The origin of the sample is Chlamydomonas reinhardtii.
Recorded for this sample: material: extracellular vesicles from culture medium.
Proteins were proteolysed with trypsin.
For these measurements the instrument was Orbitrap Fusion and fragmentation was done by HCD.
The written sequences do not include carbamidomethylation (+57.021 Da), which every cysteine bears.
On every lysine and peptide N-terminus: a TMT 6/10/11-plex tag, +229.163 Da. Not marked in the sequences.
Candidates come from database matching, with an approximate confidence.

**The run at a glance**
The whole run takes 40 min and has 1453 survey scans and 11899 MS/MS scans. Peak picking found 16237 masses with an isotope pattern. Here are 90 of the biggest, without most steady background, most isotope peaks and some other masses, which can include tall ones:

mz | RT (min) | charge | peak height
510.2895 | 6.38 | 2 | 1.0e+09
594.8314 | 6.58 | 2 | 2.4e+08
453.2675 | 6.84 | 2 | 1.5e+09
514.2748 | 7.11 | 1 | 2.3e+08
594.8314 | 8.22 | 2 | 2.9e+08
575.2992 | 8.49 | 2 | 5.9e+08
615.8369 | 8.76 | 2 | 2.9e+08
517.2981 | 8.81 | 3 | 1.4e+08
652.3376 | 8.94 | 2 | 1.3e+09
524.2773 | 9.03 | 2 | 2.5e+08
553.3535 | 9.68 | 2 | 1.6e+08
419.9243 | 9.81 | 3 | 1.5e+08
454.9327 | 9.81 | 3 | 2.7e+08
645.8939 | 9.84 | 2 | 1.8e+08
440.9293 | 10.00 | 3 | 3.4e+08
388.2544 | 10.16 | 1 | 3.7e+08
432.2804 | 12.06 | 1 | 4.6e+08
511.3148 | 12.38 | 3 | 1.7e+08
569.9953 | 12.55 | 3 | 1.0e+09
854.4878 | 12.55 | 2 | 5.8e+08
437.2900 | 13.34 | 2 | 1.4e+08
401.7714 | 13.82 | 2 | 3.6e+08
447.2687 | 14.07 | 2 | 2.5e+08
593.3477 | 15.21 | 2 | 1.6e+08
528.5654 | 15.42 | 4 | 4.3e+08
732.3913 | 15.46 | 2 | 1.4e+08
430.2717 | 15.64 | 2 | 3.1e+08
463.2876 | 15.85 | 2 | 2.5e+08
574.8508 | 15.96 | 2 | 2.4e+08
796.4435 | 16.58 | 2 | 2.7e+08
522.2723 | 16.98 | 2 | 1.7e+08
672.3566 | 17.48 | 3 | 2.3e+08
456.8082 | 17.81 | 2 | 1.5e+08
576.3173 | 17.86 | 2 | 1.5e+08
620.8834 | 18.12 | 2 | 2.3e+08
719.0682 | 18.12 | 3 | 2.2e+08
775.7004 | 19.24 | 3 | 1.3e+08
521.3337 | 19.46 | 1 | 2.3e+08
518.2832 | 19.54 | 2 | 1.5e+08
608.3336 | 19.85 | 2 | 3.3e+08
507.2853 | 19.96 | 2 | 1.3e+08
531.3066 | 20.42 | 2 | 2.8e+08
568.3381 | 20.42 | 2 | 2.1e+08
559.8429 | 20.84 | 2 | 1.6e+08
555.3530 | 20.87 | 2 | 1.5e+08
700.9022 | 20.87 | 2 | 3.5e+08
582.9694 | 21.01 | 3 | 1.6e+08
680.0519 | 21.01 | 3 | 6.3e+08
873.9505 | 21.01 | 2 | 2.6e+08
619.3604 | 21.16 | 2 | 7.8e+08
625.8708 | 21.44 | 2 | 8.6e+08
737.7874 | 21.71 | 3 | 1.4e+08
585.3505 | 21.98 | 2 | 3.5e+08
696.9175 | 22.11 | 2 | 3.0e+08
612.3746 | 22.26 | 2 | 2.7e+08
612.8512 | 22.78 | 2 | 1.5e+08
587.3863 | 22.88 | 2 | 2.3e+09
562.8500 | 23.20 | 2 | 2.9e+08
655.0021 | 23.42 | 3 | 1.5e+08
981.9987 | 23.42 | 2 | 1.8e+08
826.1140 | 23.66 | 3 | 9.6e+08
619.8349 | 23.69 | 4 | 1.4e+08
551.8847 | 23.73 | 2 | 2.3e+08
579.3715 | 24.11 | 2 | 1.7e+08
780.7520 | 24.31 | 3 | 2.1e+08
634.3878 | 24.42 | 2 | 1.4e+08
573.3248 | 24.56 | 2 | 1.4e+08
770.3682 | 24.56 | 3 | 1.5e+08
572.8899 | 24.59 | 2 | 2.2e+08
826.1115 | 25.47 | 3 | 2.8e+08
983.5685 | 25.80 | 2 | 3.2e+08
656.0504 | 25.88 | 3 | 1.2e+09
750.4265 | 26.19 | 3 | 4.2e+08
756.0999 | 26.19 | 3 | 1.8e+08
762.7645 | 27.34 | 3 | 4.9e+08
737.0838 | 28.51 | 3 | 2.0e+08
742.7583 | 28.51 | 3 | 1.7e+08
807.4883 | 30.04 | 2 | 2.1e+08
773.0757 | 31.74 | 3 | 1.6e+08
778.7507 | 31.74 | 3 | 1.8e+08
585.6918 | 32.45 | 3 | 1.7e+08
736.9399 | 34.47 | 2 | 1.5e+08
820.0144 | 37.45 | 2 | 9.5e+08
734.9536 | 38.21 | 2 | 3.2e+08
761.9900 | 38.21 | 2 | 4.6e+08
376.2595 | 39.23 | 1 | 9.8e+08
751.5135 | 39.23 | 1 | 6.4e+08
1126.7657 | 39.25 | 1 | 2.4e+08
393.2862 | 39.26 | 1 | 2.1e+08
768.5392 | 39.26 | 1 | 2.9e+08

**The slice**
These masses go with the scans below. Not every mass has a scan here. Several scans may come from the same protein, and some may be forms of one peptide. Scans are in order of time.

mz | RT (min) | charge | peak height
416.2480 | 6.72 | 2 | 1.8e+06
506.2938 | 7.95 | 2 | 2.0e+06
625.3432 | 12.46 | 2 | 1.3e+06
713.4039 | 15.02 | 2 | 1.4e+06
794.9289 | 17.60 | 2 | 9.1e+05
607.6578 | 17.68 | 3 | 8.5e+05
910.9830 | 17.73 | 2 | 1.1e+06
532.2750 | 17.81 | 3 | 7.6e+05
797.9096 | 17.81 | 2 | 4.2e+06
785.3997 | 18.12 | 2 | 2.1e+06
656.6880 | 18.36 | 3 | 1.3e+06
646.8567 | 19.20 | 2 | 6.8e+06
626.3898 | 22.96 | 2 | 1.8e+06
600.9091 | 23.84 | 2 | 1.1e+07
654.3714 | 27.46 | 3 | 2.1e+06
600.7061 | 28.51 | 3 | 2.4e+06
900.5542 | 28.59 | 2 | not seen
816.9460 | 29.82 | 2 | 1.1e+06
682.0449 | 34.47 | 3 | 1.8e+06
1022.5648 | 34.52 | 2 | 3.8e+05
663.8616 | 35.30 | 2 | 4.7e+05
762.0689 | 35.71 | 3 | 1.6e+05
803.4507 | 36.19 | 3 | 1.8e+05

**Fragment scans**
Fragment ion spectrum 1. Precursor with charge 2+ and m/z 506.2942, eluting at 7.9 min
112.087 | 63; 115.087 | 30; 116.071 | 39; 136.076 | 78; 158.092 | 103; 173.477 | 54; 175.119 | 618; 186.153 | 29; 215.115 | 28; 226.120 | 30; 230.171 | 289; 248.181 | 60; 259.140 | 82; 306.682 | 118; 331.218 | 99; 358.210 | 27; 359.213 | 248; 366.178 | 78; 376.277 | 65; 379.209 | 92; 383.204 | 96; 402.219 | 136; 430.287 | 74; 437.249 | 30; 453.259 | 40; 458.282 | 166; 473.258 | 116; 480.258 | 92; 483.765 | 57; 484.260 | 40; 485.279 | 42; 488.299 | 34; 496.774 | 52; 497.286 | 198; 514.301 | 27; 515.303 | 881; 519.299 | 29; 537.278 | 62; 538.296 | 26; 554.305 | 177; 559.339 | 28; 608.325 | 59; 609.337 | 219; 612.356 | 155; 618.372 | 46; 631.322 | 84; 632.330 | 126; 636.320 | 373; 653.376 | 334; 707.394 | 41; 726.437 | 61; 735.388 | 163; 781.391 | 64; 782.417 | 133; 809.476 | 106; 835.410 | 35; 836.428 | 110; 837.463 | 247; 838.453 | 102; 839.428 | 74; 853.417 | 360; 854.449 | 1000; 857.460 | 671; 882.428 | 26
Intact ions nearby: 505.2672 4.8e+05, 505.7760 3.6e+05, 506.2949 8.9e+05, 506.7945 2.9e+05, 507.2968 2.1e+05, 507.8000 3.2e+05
Annotation:
175.119 → y1
497.286 → y4
554.305 → y5
653.376 → y6
359.213 → b1
458.282 → b2
515.303 → b3
612.356 → b4
837.463 → b6
158.092 → y1-NH3
383.204 → y3-NH3
480.258 → y4-NH3
537.278 → y5-NH3
331.218 → a1
430.287 → a2
809.476 → a6
112.087 → imm(R-NH3)
230.171 → tag ion
Match: EVGPPQR 0.98
Source protein: PsbP C-terminal domain-containing protein (CHLRE_03g198950v5, A8IXU9)

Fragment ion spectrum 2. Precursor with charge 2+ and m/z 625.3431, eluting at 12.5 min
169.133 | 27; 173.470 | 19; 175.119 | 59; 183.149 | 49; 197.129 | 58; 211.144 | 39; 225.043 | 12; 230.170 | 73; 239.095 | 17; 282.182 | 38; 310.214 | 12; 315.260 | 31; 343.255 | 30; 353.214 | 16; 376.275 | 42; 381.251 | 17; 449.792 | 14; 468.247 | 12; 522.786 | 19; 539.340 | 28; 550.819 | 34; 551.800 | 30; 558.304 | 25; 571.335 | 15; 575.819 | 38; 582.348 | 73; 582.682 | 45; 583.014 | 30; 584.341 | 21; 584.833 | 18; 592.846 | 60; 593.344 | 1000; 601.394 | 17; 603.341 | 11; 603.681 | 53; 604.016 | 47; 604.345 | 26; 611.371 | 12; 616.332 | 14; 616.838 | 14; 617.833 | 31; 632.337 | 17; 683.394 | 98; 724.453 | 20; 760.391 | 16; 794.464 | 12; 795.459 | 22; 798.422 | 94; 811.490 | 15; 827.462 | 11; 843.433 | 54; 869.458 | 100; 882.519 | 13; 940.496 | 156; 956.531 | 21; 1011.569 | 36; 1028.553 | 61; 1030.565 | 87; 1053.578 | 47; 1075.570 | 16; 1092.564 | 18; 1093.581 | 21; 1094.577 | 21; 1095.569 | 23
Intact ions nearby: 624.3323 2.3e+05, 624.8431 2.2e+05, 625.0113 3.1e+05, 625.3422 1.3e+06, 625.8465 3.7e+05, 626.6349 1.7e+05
Annotation:
175.119 → y1
632.337 → y6
760.391 → y7
343.255 → b1
1075.570 → b8
843.433 → y8-CH4SO
611.371 → b4-CH4SO
724.453 → b5-CH4SO
811.490 → b6-CH4SO
1011.569 → b8-CH4SO
315.260 → a1
593.344 → prec-CH4SO²⁺
616.332 → prec-H2O²⁺
230.170 → tag ion
616.838 → prec-H2O²⁺ isotope
Match: LM[Oxidation]QGLSAER 0.90
Source protein: PhoD-like phosphatase domain-containing protein (CHLRE_01g045150v5, A0A2K3E7N7)

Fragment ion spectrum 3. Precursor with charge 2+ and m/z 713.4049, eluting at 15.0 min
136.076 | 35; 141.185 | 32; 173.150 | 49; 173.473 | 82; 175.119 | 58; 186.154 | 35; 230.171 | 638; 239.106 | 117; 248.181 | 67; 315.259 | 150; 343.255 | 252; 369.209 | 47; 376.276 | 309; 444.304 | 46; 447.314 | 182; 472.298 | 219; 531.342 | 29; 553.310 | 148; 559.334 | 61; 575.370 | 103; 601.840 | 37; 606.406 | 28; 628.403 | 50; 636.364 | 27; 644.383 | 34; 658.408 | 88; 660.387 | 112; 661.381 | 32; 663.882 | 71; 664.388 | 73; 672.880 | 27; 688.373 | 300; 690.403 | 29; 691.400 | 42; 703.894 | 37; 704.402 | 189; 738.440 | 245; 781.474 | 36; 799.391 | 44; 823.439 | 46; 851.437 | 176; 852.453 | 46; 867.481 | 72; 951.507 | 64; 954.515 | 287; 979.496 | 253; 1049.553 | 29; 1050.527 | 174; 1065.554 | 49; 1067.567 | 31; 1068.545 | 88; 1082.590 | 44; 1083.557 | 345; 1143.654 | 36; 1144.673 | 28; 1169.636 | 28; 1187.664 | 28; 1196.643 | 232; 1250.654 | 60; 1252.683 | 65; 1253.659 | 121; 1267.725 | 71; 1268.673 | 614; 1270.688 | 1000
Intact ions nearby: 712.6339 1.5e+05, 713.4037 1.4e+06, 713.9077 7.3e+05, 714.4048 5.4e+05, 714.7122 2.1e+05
Annotation:
376.276 → y1
447.314 → y2
575.370 → y3
738.440 → y4
867.481 → y5
954.515 → y6
1083.557 → y7
343.255 → b1
472.298 → b2
559.334 → b3
688.373 → b4
851.437 → b5
979.496 → b6
1050.527 → b7
1065.554 → y7-H2O
315.259 → a1
444.304 → a2
823.439 → a5
951.507 → a6
704.402 → prec-H2O²⁺
136.076 → imm(Y)
230.171 → tag ion
Match: LESEYQAK 0.99
Source protein: Uncharacterized protein (CHLRE_10g424000v5, A0A2K3D9D7)

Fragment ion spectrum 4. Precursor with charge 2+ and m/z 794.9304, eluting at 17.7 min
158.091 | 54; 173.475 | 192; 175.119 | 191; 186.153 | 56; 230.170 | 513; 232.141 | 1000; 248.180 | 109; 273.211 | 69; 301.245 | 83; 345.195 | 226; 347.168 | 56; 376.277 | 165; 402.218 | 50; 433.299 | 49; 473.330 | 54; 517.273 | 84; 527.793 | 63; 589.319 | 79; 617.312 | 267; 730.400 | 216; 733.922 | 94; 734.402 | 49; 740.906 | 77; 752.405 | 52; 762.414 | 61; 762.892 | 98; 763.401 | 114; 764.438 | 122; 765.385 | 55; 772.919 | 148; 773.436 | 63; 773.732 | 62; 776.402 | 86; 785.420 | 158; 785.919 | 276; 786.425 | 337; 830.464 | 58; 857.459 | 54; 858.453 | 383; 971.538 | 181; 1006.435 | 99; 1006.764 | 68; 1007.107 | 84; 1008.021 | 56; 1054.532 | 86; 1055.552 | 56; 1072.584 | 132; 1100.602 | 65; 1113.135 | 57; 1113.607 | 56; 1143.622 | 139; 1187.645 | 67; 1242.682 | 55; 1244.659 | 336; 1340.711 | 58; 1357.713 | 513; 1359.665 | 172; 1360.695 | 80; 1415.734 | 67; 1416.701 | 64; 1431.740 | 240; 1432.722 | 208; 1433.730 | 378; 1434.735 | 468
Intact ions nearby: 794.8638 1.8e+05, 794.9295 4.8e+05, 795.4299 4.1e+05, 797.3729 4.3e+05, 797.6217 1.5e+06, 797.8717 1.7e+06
Annotation:
175.119 → y1
232.141 → y2
347.168 → y3
517.273 → y5
1100.602 → y10
1187.645 → y11
1244.659 → y12
345.195 → b1
402.218 → b2
617.312 → b4
730.400 → b5
858.453 → b6
971.538 → b7
1072.584 → b8
1143.622 → b9
1242.682 → b10
1357.713 → b11
158.091 → y1-NH3
1055.552 → b8-NH3
785.919 → prec-H2O²⁺
786.425 → prec-NH3²⁺
230.170 → tag ion
Match: DGSQLQLTAVDGR 0.99
Source protein: AAA+ ATPase domain-containing protein (CHLRE_12g485800v5, A8IL08)

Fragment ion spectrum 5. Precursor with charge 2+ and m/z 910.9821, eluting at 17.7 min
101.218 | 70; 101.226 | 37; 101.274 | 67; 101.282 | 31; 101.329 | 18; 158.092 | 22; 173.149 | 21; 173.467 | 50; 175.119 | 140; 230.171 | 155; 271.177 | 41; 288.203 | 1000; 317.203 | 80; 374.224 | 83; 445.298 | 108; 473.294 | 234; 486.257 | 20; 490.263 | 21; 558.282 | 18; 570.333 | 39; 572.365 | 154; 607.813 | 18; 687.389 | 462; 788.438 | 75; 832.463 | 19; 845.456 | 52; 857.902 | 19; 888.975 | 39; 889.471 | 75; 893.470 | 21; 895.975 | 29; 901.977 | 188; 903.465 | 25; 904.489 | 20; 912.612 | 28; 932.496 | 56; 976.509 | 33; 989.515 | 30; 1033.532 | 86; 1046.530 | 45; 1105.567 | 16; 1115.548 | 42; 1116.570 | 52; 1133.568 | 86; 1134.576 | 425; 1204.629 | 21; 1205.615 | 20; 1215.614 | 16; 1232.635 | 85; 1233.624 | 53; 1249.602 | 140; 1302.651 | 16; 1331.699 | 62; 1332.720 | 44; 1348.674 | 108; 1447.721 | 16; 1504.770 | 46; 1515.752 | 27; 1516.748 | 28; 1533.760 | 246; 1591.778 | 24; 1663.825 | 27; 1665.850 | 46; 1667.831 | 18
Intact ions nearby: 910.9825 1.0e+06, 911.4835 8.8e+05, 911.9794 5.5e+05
Annotation:
175.119 → y1
288.203 → y2
490.263 → y4
832.463 → y8
889.471 → y9
976.509 → y10
1033.532 → y11
1134.576 → y12
1249.602 → y13
1348.674 → y14
1504.770 → y16
317.203 → b1
374.224 → b2
473.294 → b3
572.365 → b4
687.389 → b5
788.438 → b6
845.456 → b7
932.496 → b8
989.515 → b9
1046.530 → b10
1133.568 → b11
1232.635 → b12
1331.699 → b13
1533.760 → b15
158.092 → y1-NH3
271.177 → y2-NH3
1116.570 → y12-H2O
1115.548 → b11-H2O
1515.752 → b15-H2O
445.298 → a3
1105.567 → a11
901.977 → prec-H2O²⁺
230.171 → tag ion
1516.748 → b15-H2O isotope
Match: SGVVDTGSGGSVVSDIR 0.99
Source protein: procollagen-proline 4-dioxygenase (CHLRE_14g626200v5, A0A2K3CYD1)

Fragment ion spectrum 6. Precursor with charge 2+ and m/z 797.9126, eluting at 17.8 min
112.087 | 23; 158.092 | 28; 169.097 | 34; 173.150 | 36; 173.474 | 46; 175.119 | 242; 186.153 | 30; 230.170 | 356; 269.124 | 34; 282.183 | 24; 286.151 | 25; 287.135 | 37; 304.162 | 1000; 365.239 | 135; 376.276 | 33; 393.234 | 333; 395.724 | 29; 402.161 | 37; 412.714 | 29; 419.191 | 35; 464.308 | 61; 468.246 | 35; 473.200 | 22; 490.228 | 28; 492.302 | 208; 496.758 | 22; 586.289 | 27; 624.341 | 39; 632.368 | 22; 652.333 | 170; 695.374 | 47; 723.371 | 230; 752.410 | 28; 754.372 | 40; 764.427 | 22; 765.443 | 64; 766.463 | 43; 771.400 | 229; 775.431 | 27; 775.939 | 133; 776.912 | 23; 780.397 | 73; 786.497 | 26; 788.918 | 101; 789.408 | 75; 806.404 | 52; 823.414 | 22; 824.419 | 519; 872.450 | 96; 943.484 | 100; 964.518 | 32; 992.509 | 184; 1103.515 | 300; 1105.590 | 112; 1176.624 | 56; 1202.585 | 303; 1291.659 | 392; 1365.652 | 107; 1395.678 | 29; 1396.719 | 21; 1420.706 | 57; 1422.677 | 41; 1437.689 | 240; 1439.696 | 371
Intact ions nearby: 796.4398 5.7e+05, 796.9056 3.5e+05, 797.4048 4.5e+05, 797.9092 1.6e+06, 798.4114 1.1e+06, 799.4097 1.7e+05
Annotation:
175.119 → y1
304.162 → y2
419.191 → y3
490.228 → y4
771.400 → y7
872.450 → y8
943.484 → y9
1103.515 → y10
1202.585 → y11
393.234 → b1
492.302 → b2
652.333 → b3
723.371 → b4
824.419 → b5
992.509 → b7
1105.590 → b8
1176.624 → b9
1291.659 → b10
1420.706 → b11
158.092 → y1-NH3
286.151 → y2-H2O
287.135 → y2-NH3
402.161 → y3-NH3
473.200 → y4-NH3
586.289 → y5-NH3
754.372 → y7-NH3
806.404 → b5-H2O
365.239 → a1
464.308 → a2
624.341 → a3
695.374 → a4
964.518 → a7
169.097 → int PA
282.183 → int PAL
468.246 → int PALAD
112.087 → imm(R-NH3)
230.170 → tag ion
Match: YVCATPALADER 0.99
Source protein: protein-serine/threonine phosphatase (CHLRE_12g529150v5, A0A2K3D4N8)

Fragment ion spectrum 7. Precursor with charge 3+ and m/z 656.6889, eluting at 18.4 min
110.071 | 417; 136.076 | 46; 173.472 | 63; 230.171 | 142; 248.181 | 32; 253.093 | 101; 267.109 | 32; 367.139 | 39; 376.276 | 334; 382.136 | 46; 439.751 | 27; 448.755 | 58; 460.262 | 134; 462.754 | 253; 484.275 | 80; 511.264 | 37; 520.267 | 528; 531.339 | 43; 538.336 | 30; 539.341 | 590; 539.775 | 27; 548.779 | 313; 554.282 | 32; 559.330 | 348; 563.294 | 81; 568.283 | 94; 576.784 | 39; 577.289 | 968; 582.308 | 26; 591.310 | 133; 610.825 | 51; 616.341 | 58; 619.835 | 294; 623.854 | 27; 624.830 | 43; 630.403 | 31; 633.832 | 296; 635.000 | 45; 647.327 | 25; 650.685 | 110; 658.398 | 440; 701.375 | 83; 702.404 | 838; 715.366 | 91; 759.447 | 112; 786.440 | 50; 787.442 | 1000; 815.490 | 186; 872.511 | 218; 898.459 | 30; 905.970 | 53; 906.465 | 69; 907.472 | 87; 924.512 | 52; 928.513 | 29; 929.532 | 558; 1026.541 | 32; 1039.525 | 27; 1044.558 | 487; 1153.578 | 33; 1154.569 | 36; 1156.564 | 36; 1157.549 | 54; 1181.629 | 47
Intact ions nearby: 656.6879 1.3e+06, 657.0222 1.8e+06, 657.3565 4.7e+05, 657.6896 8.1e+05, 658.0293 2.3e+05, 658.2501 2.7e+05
Annotation:
376.276 → y1
539.341 → y2
702.404 → y3
815.490 → y4
872.511 → y5
929.532 → y6
1044.558 → y7
1181.629 → y8
591.310 → y8²⁺
460.262 → b2
559.330 → b3
658.398 → b4
787.442 → b5
462.754 → b6²⁺
1039.525 → b7
520.267 → b7²⁺
548.779 → b8²⁺
1153.578 → b9
577.289 → b9²⁺
633.832 → b10²⁺
715.366 → b11²⁺
1026.541 → y7-H2O
582.308 → y8-H2O²⁺
647.327 → y9-NH3²⁺
511.264 → b7-H2O²⁺
539.775 → b8-H2O²⁺
568.283 → b9-H2O²⁺
624.830 → b10-H2O²⁺
531.339 → a3
630.403 → a4
759.447 → a5
650.685 → prec-H2O³⁺
253.093 → int HD
267.109 → int EH
367.139 → int HDGG
382.136 → int EHD
110.071 → imm(H)
136.076 → imm(Y)
230.171 → tag ion
Match: TEVVEHDGGLYYK 0.99
Source protein: PsbP C-terminal domain-containing protein (CHLRE_03g198950v5, A8IXU9)

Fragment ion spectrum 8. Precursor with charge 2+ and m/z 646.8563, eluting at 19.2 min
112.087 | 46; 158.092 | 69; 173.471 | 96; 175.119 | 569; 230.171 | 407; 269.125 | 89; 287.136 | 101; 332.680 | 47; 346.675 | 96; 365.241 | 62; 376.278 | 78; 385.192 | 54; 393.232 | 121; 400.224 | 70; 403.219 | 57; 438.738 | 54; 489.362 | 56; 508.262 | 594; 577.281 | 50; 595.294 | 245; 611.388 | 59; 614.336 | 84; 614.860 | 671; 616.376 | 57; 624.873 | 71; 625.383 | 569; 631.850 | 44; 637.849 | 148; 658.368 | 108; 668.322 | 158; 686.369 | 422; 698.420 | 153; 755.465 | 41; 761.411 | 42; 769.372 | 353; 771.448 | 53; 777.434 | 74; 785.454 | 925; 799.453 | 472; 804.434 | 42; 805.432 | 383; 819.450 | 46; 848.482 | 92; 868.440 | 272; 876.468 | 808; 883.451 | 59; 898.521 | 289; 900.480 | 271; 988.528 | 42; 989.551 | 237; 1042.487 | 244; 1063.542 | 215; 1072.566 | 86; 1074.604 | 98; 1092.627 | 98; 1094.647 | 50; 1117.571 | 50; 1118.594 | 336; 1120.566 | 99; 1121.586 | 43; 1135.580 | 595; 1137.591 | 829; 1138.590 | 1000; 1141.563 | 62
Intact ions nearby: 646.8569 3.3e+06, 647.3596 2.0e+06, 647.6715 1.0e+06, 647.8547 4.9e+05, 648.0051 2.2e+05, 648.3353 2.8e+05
Annotation:
175.119 → y1
698.420 → y6
785.454 → y7
900.480 → y8
393.232 → b1
508.262 → b2
595.294 → b3
805.432 → b5
876.468 → b6
989.551 → b7
1118.594 → b8
158.092 → y1-NH3
287.136 → y2-NH3
400.224 → y3-NH3
883.451 → y8-NH3
577.281 → b3-H2O
365.241 → a1
777.434 → a5
637.849 → prec-H2O²⁺
112.087 → imm(R-NH3)
230.171 → tag ion
Match: YDSPLAIER 0.99
Source protein: PGG domain-containing protein (CHLRE_12g543500v5, A8IY23)

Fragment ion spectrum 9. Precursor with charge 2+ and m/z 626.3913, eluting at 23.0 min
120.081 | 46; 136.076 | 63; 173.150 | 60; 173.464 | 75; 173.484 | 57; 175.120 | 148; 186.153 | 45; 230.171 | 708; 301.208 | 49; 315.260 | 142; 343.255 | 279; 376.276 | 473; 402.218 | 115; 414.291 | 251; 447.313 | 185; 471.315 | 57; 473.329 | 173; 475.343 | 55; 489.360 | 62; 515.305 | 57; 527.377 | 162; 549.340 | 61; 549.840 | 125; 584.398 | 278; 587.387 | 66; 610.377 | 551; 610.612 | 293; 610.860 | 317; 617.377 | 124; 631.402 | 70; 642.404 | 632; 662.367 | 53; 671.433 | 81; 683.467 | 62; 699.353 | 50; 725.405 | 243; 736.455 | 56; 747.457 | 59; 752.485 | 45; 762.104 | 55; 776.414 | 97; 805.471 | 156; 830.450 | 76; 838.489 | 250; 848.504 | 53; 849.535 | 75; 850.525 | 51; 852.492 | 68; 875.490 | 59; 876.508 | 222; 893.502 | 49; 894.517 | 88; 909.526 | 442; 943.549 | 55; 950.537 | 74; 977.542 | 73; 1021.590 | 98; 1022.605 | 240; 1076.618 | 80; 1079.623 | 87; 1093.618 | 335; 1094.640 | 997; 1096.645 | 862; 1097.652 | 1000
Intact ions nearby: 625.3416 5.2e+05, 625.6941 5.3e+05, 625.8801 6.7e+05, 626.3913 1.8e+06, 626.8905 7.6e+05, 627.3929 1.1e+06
Annotation:
376.276 → y1
447.313 → y2
610.377 → y3
725.405 → y4
838.489 → y5
909.526 → y6
343.255 → b1
414.291 → b2
527.377 → b3
642.404 → b4
805.471 → b5
876.508 → b6
315.260 → a1
848.504 → a6
136.076 → imm(Y)
230.171 → tag ion
Match: LALDYAK 0.99
Source protein: DEK-C domain-containing protein (CHLRE_12g513150v5, A8JH97)

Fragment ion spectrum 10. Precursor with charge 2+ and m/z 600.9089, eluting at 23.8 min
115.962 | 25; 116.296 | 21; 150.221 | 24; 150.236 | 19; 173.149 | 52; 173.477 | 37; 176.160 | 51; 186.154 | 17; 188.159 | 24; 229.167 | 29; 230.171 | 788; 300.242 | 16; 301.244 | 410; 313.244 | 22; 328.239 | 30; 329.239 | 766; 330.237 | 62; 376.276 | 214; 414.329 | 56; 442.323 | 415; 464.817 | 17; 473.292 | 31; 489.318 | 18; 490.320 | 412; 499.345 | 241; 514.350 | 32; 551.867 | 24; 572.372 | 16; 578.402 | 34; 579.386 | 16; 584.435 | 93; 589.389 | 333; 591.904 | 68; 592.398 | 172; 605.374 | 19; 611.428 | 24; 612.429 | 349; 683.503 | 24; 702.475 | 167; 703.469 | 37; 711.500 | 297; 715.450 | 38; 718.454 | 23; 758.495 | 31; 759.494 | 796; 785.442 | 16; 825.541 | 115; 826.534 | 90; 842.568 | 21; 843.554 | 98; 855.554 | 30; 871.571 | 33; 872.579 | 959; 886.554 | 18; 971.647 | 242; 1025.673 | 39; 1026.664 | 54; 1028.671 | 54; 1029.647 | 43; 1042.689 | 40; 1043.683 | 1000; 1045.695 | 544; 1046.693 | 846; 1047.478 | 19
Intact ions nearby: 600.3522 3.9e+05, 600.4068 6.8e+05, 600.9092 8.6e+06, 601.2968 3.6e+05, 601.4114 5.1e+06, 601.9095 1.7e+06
Annotation:
376.276 → y1
490.320 → y2
589.389 → y3
702.475 → y4
759.494 → y5
872.579 → y6
329.239 → b1
442.323 → b2
499.345 → b3
612.429 → b4
711.500 → b5
825.541 → b6
473.292 → y2-NH3
855.554 → y6-NH3
301.244 → a1
414.329 → a2
584.435 → a4
683.503 → a5
591.904 → prec-H2O²⁺
592.398 → prec-NH3²⁺
230.171 → tag ion
Match: VIGLVNK 0.99
Source protein: Dynamin-related GTPase (CHLRE_05g245950v5, A0A2K3DS62)

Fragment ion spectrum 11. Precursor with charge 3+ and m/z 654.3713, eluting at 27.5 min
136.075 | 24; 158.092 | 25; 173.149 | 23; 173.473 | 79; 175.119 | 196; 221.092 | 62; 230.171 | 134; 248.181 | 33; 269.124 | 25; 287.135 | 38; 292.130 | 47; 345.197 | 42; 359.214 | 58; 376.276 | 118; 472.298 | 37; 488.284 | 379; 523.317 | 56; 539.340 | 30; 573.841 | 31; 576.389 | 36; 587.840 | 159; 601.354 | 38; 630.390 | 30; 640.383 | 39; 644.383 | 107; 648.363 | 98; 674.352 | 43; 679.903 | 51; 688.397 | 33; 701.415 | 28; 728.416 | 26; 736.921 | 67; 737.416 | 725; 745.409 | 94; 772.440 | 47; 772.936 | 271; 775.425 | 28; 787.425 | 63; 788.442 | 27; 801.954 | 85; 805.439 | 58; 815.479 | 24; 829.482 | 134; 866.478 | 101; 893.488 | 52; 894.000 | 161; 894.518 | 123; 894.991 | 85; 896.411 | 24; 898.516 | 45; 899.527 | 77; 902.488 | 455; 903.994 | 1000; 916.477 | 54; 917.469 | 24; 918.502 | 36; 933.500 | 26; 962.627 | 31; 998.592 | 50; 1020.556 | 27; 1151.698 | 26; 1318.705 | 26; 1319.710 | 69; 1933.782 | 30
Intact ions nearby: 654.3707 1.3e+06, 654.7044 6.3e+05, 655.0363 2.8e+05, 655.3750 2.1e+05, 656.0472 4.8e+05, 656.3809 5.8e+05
Annotation:
175.119 → y1
488.284 → y4
674.352 → y6
787.425 → y7
916.477 → y8
745.409 → y11²⁺
801.954 → y12²⁺
359.214 → b1
472.298 → b2
523.317 → b5²⁺
587.840 → b6²⁺
644.383 → b7²⁺
679.903 → b8²⁺
737.416 → b9²⁺
772.936 → b10²⁺
829.482 → b11²⁺
894.000 → b12²⁺
158.092 → y1-NH3
287.135 → y2-NH3
728.416 → b9-H2O²⁺
648.363 → prec-H2O³⁺
230.171 → tag ion
Match: EISKEEIADALER 0.99
Source protein: AAA+ ATPase domain-containing protein (CHLRE_12g485800v5, A8IL08)

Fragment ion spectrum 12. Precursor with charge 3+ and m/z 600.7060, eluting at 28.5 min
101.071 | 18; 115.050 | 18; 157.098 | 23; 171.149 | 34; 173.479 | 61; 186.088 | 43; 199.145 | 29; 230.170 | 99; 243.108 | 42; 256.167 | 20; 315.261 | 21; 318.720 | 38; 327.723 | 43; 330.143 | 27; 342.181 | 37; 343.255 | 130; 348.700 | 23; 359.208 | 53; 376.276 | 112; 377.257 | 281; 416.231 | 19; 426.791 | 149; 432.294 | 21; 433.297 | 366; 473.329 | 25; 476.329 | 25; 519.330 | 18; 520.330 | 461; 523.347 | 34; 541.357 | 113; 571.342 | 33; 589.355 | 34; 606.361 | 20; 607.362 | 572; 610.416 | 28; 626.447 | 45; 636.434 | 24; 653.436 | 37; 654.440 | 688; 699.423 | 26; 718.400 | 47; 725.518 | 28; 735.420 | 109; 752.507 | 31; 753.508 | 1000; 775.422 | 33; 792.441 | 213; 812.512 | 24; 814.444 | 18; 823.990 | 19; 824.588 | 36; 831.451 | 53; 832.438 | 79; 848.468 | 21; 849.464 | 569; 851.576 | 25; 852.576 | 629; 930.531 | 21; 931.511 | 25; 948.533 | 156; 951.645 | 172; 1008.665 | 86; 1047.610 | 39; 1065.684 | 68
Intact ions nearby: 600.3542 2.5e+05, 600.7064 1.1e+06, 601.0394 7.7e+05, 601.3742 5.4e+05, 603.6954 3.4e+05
Annotation:
376.276 → y1
433.297 → y2
520.330 → y3
607.362 → y4
735.420 → y5
792.441 → y6
849.464 → y7
948.533 → y8
1047.610 → y9
343.255 → b1
541.357 → b3
654.440 → b4
753.508 → b5
852.576 → b6
951.645 → b7
1008.665 → b8
1065.684 → b9
589.355 → y4-H2O
718.400 → y5-NH3
359.208 → y5-H2O²⁺
775.422 → y6-NH3
831.451 → y7-H2O
832.438 → y7-NH3
416.231 → y7-H2O²⁺
931.511 → y8-NH3
523.347 → b3-H2O
636.434 → b4-H2O
315.261 → a1
626.447 → a4
725.518 → a5
115.050 → int GG
157.098 → int VG
171.149 → int VV-CO
186.088 → int GQ
199.145 → int VV
243.108 → int GGQ
256.167 → int VVG
330.143 → int GGQS
101.071 → imm(Q)
230.170 → tag ion
Match: LPTIVVVGGQSSGK 0.99
Source protein: Dynamin-related GTPase (CHLRE_05g245950v5, A0A2K3DS62)

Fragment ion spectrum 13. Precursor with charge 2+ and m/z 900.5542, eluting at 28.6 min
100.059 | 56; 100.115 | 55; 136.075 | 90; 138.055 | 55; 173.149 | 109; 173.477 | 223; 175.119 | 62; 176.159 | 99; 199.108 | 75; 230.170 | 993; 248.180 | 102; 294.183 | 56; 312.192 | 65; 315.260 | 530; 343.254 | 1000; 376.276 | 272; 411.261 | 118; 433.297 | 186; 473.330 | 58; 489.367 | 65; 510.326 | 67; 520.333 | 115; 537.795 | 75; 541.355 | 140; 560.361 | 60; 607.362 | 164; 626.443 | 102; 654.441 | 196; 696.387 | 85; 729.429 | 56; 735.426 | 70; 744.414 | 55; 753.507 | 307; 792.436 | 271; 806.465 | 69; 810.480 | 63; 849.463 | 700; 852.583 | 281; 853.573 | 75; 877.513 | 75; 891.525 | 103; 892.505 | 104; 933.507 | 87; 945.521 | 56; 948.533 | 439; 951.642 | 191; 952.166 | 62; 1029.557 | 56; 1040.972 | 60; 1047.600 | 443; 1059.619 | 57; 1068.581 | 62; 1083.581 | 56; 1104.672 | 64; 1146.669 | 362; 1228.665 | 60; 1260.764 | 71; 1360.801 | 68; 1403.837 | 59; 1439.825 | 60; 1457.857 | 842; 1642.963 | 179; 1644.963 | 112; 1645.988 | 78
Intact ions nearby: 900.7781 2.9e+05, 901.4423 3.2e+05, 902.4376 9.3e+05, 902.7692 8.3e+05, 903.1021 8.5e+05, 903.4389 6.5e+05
The same neutral mass as scan 12, in a different charge state and at about the same time. The peaks in common include scan 12's y2, y3, y4, y5, y6, y7, y8 and y9.
Annotation:
376.276 → y1
433.297 → y2
520.333 → y3
607.362 → y4
735.426 → y5
792.436 → y6
849.463 → y7
948.533 → y8
1047.600 → y9
1146.669 → y10
1360.801 → y12
1457.857 → y13
729.429 → y13²⁺
343.254 → b1
541.355 → b3
654.441 → b4
753.507 → b5
852.583 → b6
951.642 → b7
315.260 → a1
626.443 → a4
199.108 → int PT
294.183 → int PTI-H2O
312.192 → int PTI
411.261 → int PTIV
510.326 → int PTIVV
230.170 → tag ion
Match: LPTIVVVGGQSSGK 0.99
Source protein: Dynamin-related GTPase (CHLRE_05g245950v5, A0A2K3DS62)

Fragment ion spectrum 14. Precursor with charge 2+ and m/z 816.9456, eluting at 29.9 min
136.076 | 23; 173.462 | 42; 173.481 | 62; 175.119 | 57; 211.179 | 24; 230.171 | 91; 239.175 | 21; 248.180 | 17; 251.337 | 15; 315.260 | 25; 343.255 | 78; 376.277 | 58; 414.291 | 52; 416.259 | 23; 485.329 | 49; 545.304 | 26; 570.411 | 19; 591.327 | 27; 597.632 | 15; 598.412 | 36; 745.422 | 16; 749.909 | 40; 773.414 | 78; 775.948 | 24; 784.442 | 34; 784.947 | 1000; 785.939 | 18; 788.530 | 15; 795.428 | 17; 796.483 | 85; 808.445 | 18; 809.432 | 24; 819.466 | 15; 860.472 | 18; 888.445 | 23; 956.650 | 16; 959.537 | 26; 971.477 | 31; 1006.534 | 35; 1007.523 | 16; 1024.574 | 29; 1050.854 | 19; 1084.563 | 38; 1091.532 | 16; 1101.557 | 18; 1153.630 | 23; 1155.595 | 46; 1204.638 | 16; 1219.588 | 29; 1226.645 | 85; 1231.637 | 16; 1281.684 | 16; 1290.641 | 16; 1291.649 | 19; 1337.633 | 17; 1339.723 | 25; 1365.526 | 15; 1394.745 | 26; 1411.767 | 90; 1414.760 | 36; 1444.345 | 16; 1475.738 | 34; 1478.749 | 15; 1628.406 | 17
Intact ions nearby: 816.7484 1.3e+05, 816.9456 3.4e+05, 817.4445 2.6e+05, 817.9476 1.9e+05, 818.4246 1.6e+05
Annotation:
175.119 → y1
416.259 → y4
545.304 → y5
773.414 → y7
888.445 → y8
1219.588 → y11
1290.641 → y12
343.255 → b1
414.291 → b2
485.329 → b3
598.412 → b4
860.472 → b6
959.537 → b7
971.477 → y9-CH4SO
1084.563 → y10-CH4SO
1155.595 → y11-CH4SO
1153.630 → b9-CH4SO
1281.684 → b11-CH4SO
315.260 → a1
784.947 → prec-CH4SO²⁺
230.171 → tag ion
1291.649 → y12 isotope
Match: LAALM[Oxidation]DVEEGALR 0.99
Source protein: Eukaryotic translation initiation factor 3 subunit L (CHLRE_17g697450v5, A0A2K3CNQ0)

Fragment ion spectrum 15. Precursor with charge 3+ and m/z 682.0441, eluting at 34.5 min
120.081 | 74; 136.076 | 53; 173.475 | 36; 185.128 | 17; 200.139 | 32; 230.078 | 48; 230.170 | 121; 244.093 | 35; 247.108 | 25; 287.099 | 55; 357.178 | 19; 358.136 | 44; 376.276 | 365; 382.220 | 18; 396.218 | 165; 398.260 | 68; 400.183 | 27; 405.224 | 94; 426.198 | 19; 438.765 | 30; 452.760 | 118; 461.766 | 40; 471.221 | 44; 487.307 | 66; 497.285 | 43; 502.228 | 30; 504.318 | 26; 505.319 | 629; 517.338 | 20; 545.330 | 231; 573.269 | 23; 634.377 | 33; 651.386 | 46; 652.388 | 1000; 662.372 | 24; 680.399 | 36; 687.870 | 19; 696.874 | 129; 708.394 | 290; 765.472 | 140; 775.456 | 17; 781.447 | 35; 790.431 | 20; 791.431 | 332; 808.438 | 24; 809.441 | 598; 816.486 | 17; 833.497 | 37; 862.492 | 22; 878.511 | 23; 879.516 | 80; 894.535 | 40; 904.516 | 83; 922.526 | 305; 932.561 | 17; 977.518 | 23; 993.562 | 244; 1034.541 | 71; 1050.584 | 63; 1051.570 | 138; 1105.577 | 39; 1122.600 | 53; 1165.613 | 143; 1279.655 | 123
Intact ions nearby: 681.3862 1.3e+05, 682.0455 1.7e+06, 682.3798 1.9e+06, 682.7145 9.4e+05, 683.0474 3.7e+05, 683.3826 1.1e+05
Annotation:
376.276 → y1
505.319 → y2
652.388 → y3
765.472 → y4
879.516 → y5
1051.570 → y7
1122.600 → y8
398.260 → b2
545.330 → b3
708.394 → b4
809.441 → b5
922.526 → b6
993.562 → b7
1050.584 → b8
1165.613 → b9
1279.655 → b10
487.307 → y2-H2O
634.377 → y3-H2O
862.492 → y5-NH3
977.518 → y6-NH3
1034.541 → y7-NH3
1105.577 → y8-NH3
791.431 → b5-H2O
904.516 → b6-H2O
517.338 → a3
680.399 → a4
781.447 → a5
894.535 → a6
185.128 → int LA
230.078 → int DN
244.093 → int AGD
287.099 → int GDN
357.178 → int LAGD
358.136 → int AGDN
400.183 → int GDNL
120.081 → imm(F)
136.076 → imm(Y)
230.170 → tag ion
Match: PAFYTLAGDNLFEK 0.99
Source protein: Dynamin-related GTPase (CHLRE_05g245950v5, A0A2K3DS62)

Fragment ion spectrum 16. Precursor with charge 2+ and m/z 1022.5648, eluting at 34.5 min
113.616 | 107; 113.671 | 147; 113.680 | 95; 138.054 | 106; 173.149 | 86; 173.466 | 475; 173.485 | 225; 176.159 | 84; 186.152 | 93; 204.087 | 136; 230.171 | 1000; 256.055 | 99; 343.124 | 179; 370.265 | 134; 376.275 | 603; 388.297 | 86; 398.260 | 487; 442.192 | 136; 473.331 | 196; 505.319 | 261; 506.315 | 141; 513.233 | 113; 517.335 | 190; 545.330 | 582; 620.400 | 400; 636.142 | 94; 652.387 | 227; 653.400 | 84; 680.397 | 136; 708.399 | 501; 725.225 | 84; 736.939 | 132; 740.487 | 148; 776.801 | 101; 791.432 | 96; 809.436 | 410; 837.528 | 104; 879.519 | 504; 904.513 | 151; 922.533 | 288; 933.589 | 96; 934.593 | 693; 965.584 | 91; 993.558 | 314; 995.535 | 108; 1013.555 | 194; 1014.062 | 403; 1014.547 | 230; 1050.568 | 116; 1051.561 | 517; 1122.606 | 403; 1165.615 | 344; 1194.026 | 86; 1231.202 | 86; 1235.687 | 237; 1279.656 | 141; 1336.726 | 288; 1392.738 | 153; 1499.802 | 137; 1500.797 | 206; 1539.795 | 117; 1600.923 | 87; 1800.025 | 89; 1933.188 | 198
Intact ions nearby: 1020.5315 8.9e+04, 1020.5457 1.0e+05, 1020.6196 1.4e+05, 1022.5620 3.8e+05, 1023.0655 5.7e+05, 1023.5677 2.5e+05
Same neutral mass as scan 15, in a different charge state and at about the same time. The peaks in common include that scan's b9, b10, y1, y2, y3, y5, y7 and y8.
Annotation:
376.275 → y1
505.319 → y2
652.387 → y3
879.519 → y5
1051.561 → y7
1122.606 → y8
1235.687 → y9
1336.726 → y10
1499.802 → y11
398.260 → b2
545.330 → b3
708.399 → b4
809.436 → b5
922.533 → b6
993.558 → b7
1050.568 → b8
1165.615 → b9
1279.656 → b10
1392.738 → b11
1539.795 → b12
791.432 → b5-H2O
904.513 → b6-H2O
370.265 → a2
517.335 → a3
680.397 → a4
1013.555 → prec-H2O²⁺
1014.062 → prec-NH3²⁺
230.171 → tag ion
1500.797 → y11 isotope
Match: PAFYTLAGDNLFEK 0.99
Source protein: Dynamin-related GTPase (CHLRE_05g245950v5, A0A2K3DS62)

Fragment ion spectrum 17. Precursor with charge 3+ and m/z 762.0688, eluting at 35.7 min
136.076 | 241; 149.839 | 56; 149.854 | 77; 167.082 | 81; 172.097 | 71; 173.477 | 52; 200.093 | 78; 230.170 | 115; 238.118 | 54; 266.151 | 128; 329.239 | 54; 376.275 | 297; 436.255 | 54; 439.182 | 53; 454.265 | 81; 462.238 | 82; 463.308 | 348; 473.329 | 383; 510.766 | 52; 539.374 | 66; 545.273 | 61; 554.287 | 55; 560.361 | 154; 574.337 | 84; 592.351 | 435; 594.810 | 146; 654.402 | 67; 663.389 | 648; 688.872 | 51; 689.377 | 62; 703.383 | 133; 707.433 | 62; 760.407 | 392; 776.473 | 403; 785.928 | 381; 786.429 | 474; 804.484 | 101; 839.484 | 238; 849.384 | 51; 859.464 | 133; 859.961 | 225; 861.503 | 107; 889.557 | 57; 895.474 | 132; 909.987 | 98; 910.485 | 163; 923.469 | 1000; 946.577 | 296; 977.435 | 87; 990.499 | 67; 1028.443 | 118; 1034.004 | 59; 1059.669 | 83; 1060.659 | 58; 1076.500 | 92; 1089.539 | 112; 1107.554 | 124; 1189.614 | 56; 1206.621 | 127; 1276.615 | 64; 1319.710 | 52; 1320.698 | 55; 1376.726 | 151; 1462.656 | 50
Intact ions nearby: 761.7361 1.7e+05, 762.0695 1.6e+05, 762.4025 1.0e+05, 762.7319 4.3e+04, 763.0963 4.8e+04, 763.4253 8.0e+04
Annotation:
849.384 → y7
977.435 → y8
1076.500 → y9
1276.615 → y11
329.239 → b1
539.374 → b3
654.402 → b4
839.484 → b6
230.170 → tag ion
Match: VPIDGQPASIVQELDDMAR with an M+1 precursor 0.80; alternatively something else 0.20
Source protein: Dynamin-related GTPase (CHLRE_05g245950v5, A0A2K3DS62), if the peptide is right

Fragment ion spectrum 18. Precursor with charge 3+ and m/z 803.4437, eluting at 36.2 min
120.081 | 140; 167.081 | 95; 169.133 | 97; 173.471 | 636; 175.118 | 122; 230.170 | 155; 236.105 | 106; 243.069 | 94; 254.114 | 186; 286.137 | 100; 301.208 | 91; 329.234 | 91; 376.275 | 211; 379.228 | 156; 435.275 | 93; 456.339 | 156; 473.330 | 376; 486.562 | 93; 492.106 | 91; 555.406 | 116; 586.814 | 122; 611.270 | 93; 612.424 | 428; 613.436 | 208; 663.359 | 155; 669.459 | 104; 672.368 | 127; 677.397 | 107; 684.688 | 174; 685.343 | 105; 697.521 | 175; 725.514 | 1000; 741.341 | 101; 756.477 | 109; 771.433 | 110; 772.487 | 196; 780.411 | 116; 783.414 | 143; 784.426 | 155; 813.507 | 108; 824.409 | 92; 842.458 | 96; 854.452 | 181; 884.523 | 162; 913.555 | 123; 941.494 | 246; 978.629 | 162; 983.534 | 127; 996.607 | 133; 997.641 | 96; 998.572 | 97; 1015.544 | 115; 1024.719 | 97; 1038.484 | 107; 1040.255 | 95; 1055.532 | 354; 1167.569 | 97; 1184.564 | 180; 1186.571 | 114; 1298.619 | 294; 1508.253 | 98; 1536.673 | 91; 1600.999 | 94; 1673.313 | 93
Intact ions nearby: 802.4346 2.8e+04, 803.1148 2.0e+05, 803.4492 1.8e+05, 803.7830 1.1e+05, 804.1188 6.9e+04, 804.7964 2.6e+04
Annotation:
175.118 → y1
435.275 → y3
783.414 → y6
854.452 → y7
941.494 → y8
1055.532 → y9
1184.564 → y10
1298.619 → y11
456.339 → b2
555.406 → b3
612.424 → b4
725.514 → b5
1038.484 → y9-NH3
741.341 → y13-NH3²⁺
978.629 → b8-H2O
697.521 → a5
120.081 → imm(F)
230.170 → tag ion
Match: LLVGLPSSINENSAANYLFR with an M+1 precursor 0.95
Source protein: C-type lectin domain-containing protein (CHLRE_06g255200v5, A0A2K3DMC4)

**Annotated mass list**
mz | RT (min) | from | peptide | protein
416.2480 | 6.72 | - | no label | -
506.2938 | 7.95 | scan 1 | EVGPPQR | PsbP C-terminal domain-containing protein (A8IXU9)
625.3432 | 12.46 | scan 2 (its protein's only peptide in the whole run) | LM[Oxidation]QGLSAER | PhoD-like phosphatase domain-containing protein (A0A2K3E7N7) (rests on one peptide)
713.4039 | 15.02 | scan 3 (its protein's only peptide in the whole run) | LESEYQAK | Uncharacterized protein (A0A2K3D9D7) (rests on one peptide)
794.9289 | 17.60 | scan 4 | DGSQLQLTAVDGR | AAA+ ATPase domain-containing protein (A8IL08)
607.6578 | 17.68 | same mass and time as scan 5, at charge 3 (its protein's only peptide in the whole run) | SGVVDTGSGGSVVSDIR | procollagen-proline 4-dioxygenase (A0A2K3CYD1) (rests on one peptide)
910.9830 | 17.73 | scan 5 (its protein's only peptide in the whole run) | SGVVDTGSGGSVVSDIR | procollagen-proline 4-dioxygenase (A0A2K3CYD1) (rests on one peptide)
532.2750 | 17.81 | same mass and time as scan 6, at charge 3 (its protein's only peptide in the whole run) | YVCATPALADER | protein-serine/threonine phosphatase (A0A2K3D4N8) (rests on one peptide)
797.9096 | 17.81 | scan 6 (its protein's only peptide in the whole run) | YVCATPALADER | protein-serine/threonine phosphatase (A0A2K3D4N8) (rests on one peptide)
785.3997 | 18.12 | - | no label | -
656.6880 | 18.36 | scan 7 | TEVVEHDGGLYYK | PsbP C-terminal domain-containing protein (A8IXU9)
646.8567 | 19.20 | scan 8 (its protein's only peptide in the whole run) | YDSPLAIER | PGG domain-containing protein (A8IY23) (rests on one peptide)
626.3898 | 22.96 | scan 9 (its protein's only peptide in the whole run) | LALDYAK | DEK-C domain-containing protein (A8JH97) (rests on one peptide)
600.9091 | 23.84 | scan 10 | VIGLVNK | Dynamin-related GTPase (A0A2K3DS62)
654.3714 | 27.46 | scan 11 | EISKEEIADALER | AAA+ ATPase domain-containing protein (A8IL08)
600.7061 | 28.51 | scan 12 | LPTIVVVGGQSSGK | Dynamin-related GTPase (A0A2K3DS62)
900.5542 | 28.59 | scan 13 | LPTIVVVGGQSSGK | Dynamin-related GTPase (A0A2K3DS62)
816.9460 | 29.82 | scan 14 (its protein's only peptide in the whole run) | LAALM[Oxidation]DVEEGALR | Eukaryotic translation initiation factor 3 subunit L (A0A2K3CNQ0) (rests on one peptide)
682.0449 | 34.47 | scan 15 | PAFYTLAGDNLFEK | Dynamin-related GTPase (A0A2K3DS62)
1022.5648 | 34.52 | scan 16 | PAFYTLAGDNLFEK | Dynamin-related GTPase (A0A2K3DS62)
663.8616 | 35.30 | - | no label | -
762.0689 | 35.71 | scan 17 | VPIDGQPASIVQELDDMAR with an M+1 precursor (uncertain) | Dynamin-related GTPase (A0A2K3DS62), if the peptide is right
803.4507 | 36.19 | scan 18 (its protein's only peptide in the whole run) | LLVGLPSSINENSAANYLFR with an M+1 precursor | C-type lectin domain-containing protein (A0A2K3DMC4) (rests on one peptide)

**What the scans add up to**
- Scans 1 and 7: 2 peptides of PsbP C-terminal domain-containing protein (CHLRE_03g198950v5, A8IXU9). These scans cover residues 172-178 and 200-212 of its 262 residues.
- Scans 4 and 11: 2 peptides of AAA+ ATPase domain-containing protein (CHLRE_12g485800v5, A8IL08). These scans cover residues 153-165 and 487-499 of its 727 residues.
- Scans 10, 12, 13, 15 and 16: 3 peptides of Dynamin-related GTPase (CHLRE_05g245950v5, A0A2K3DS62). These scans cover residues 4-10, 33-46 and 514-527 of its 628 residues. Scan 17 may belong here too.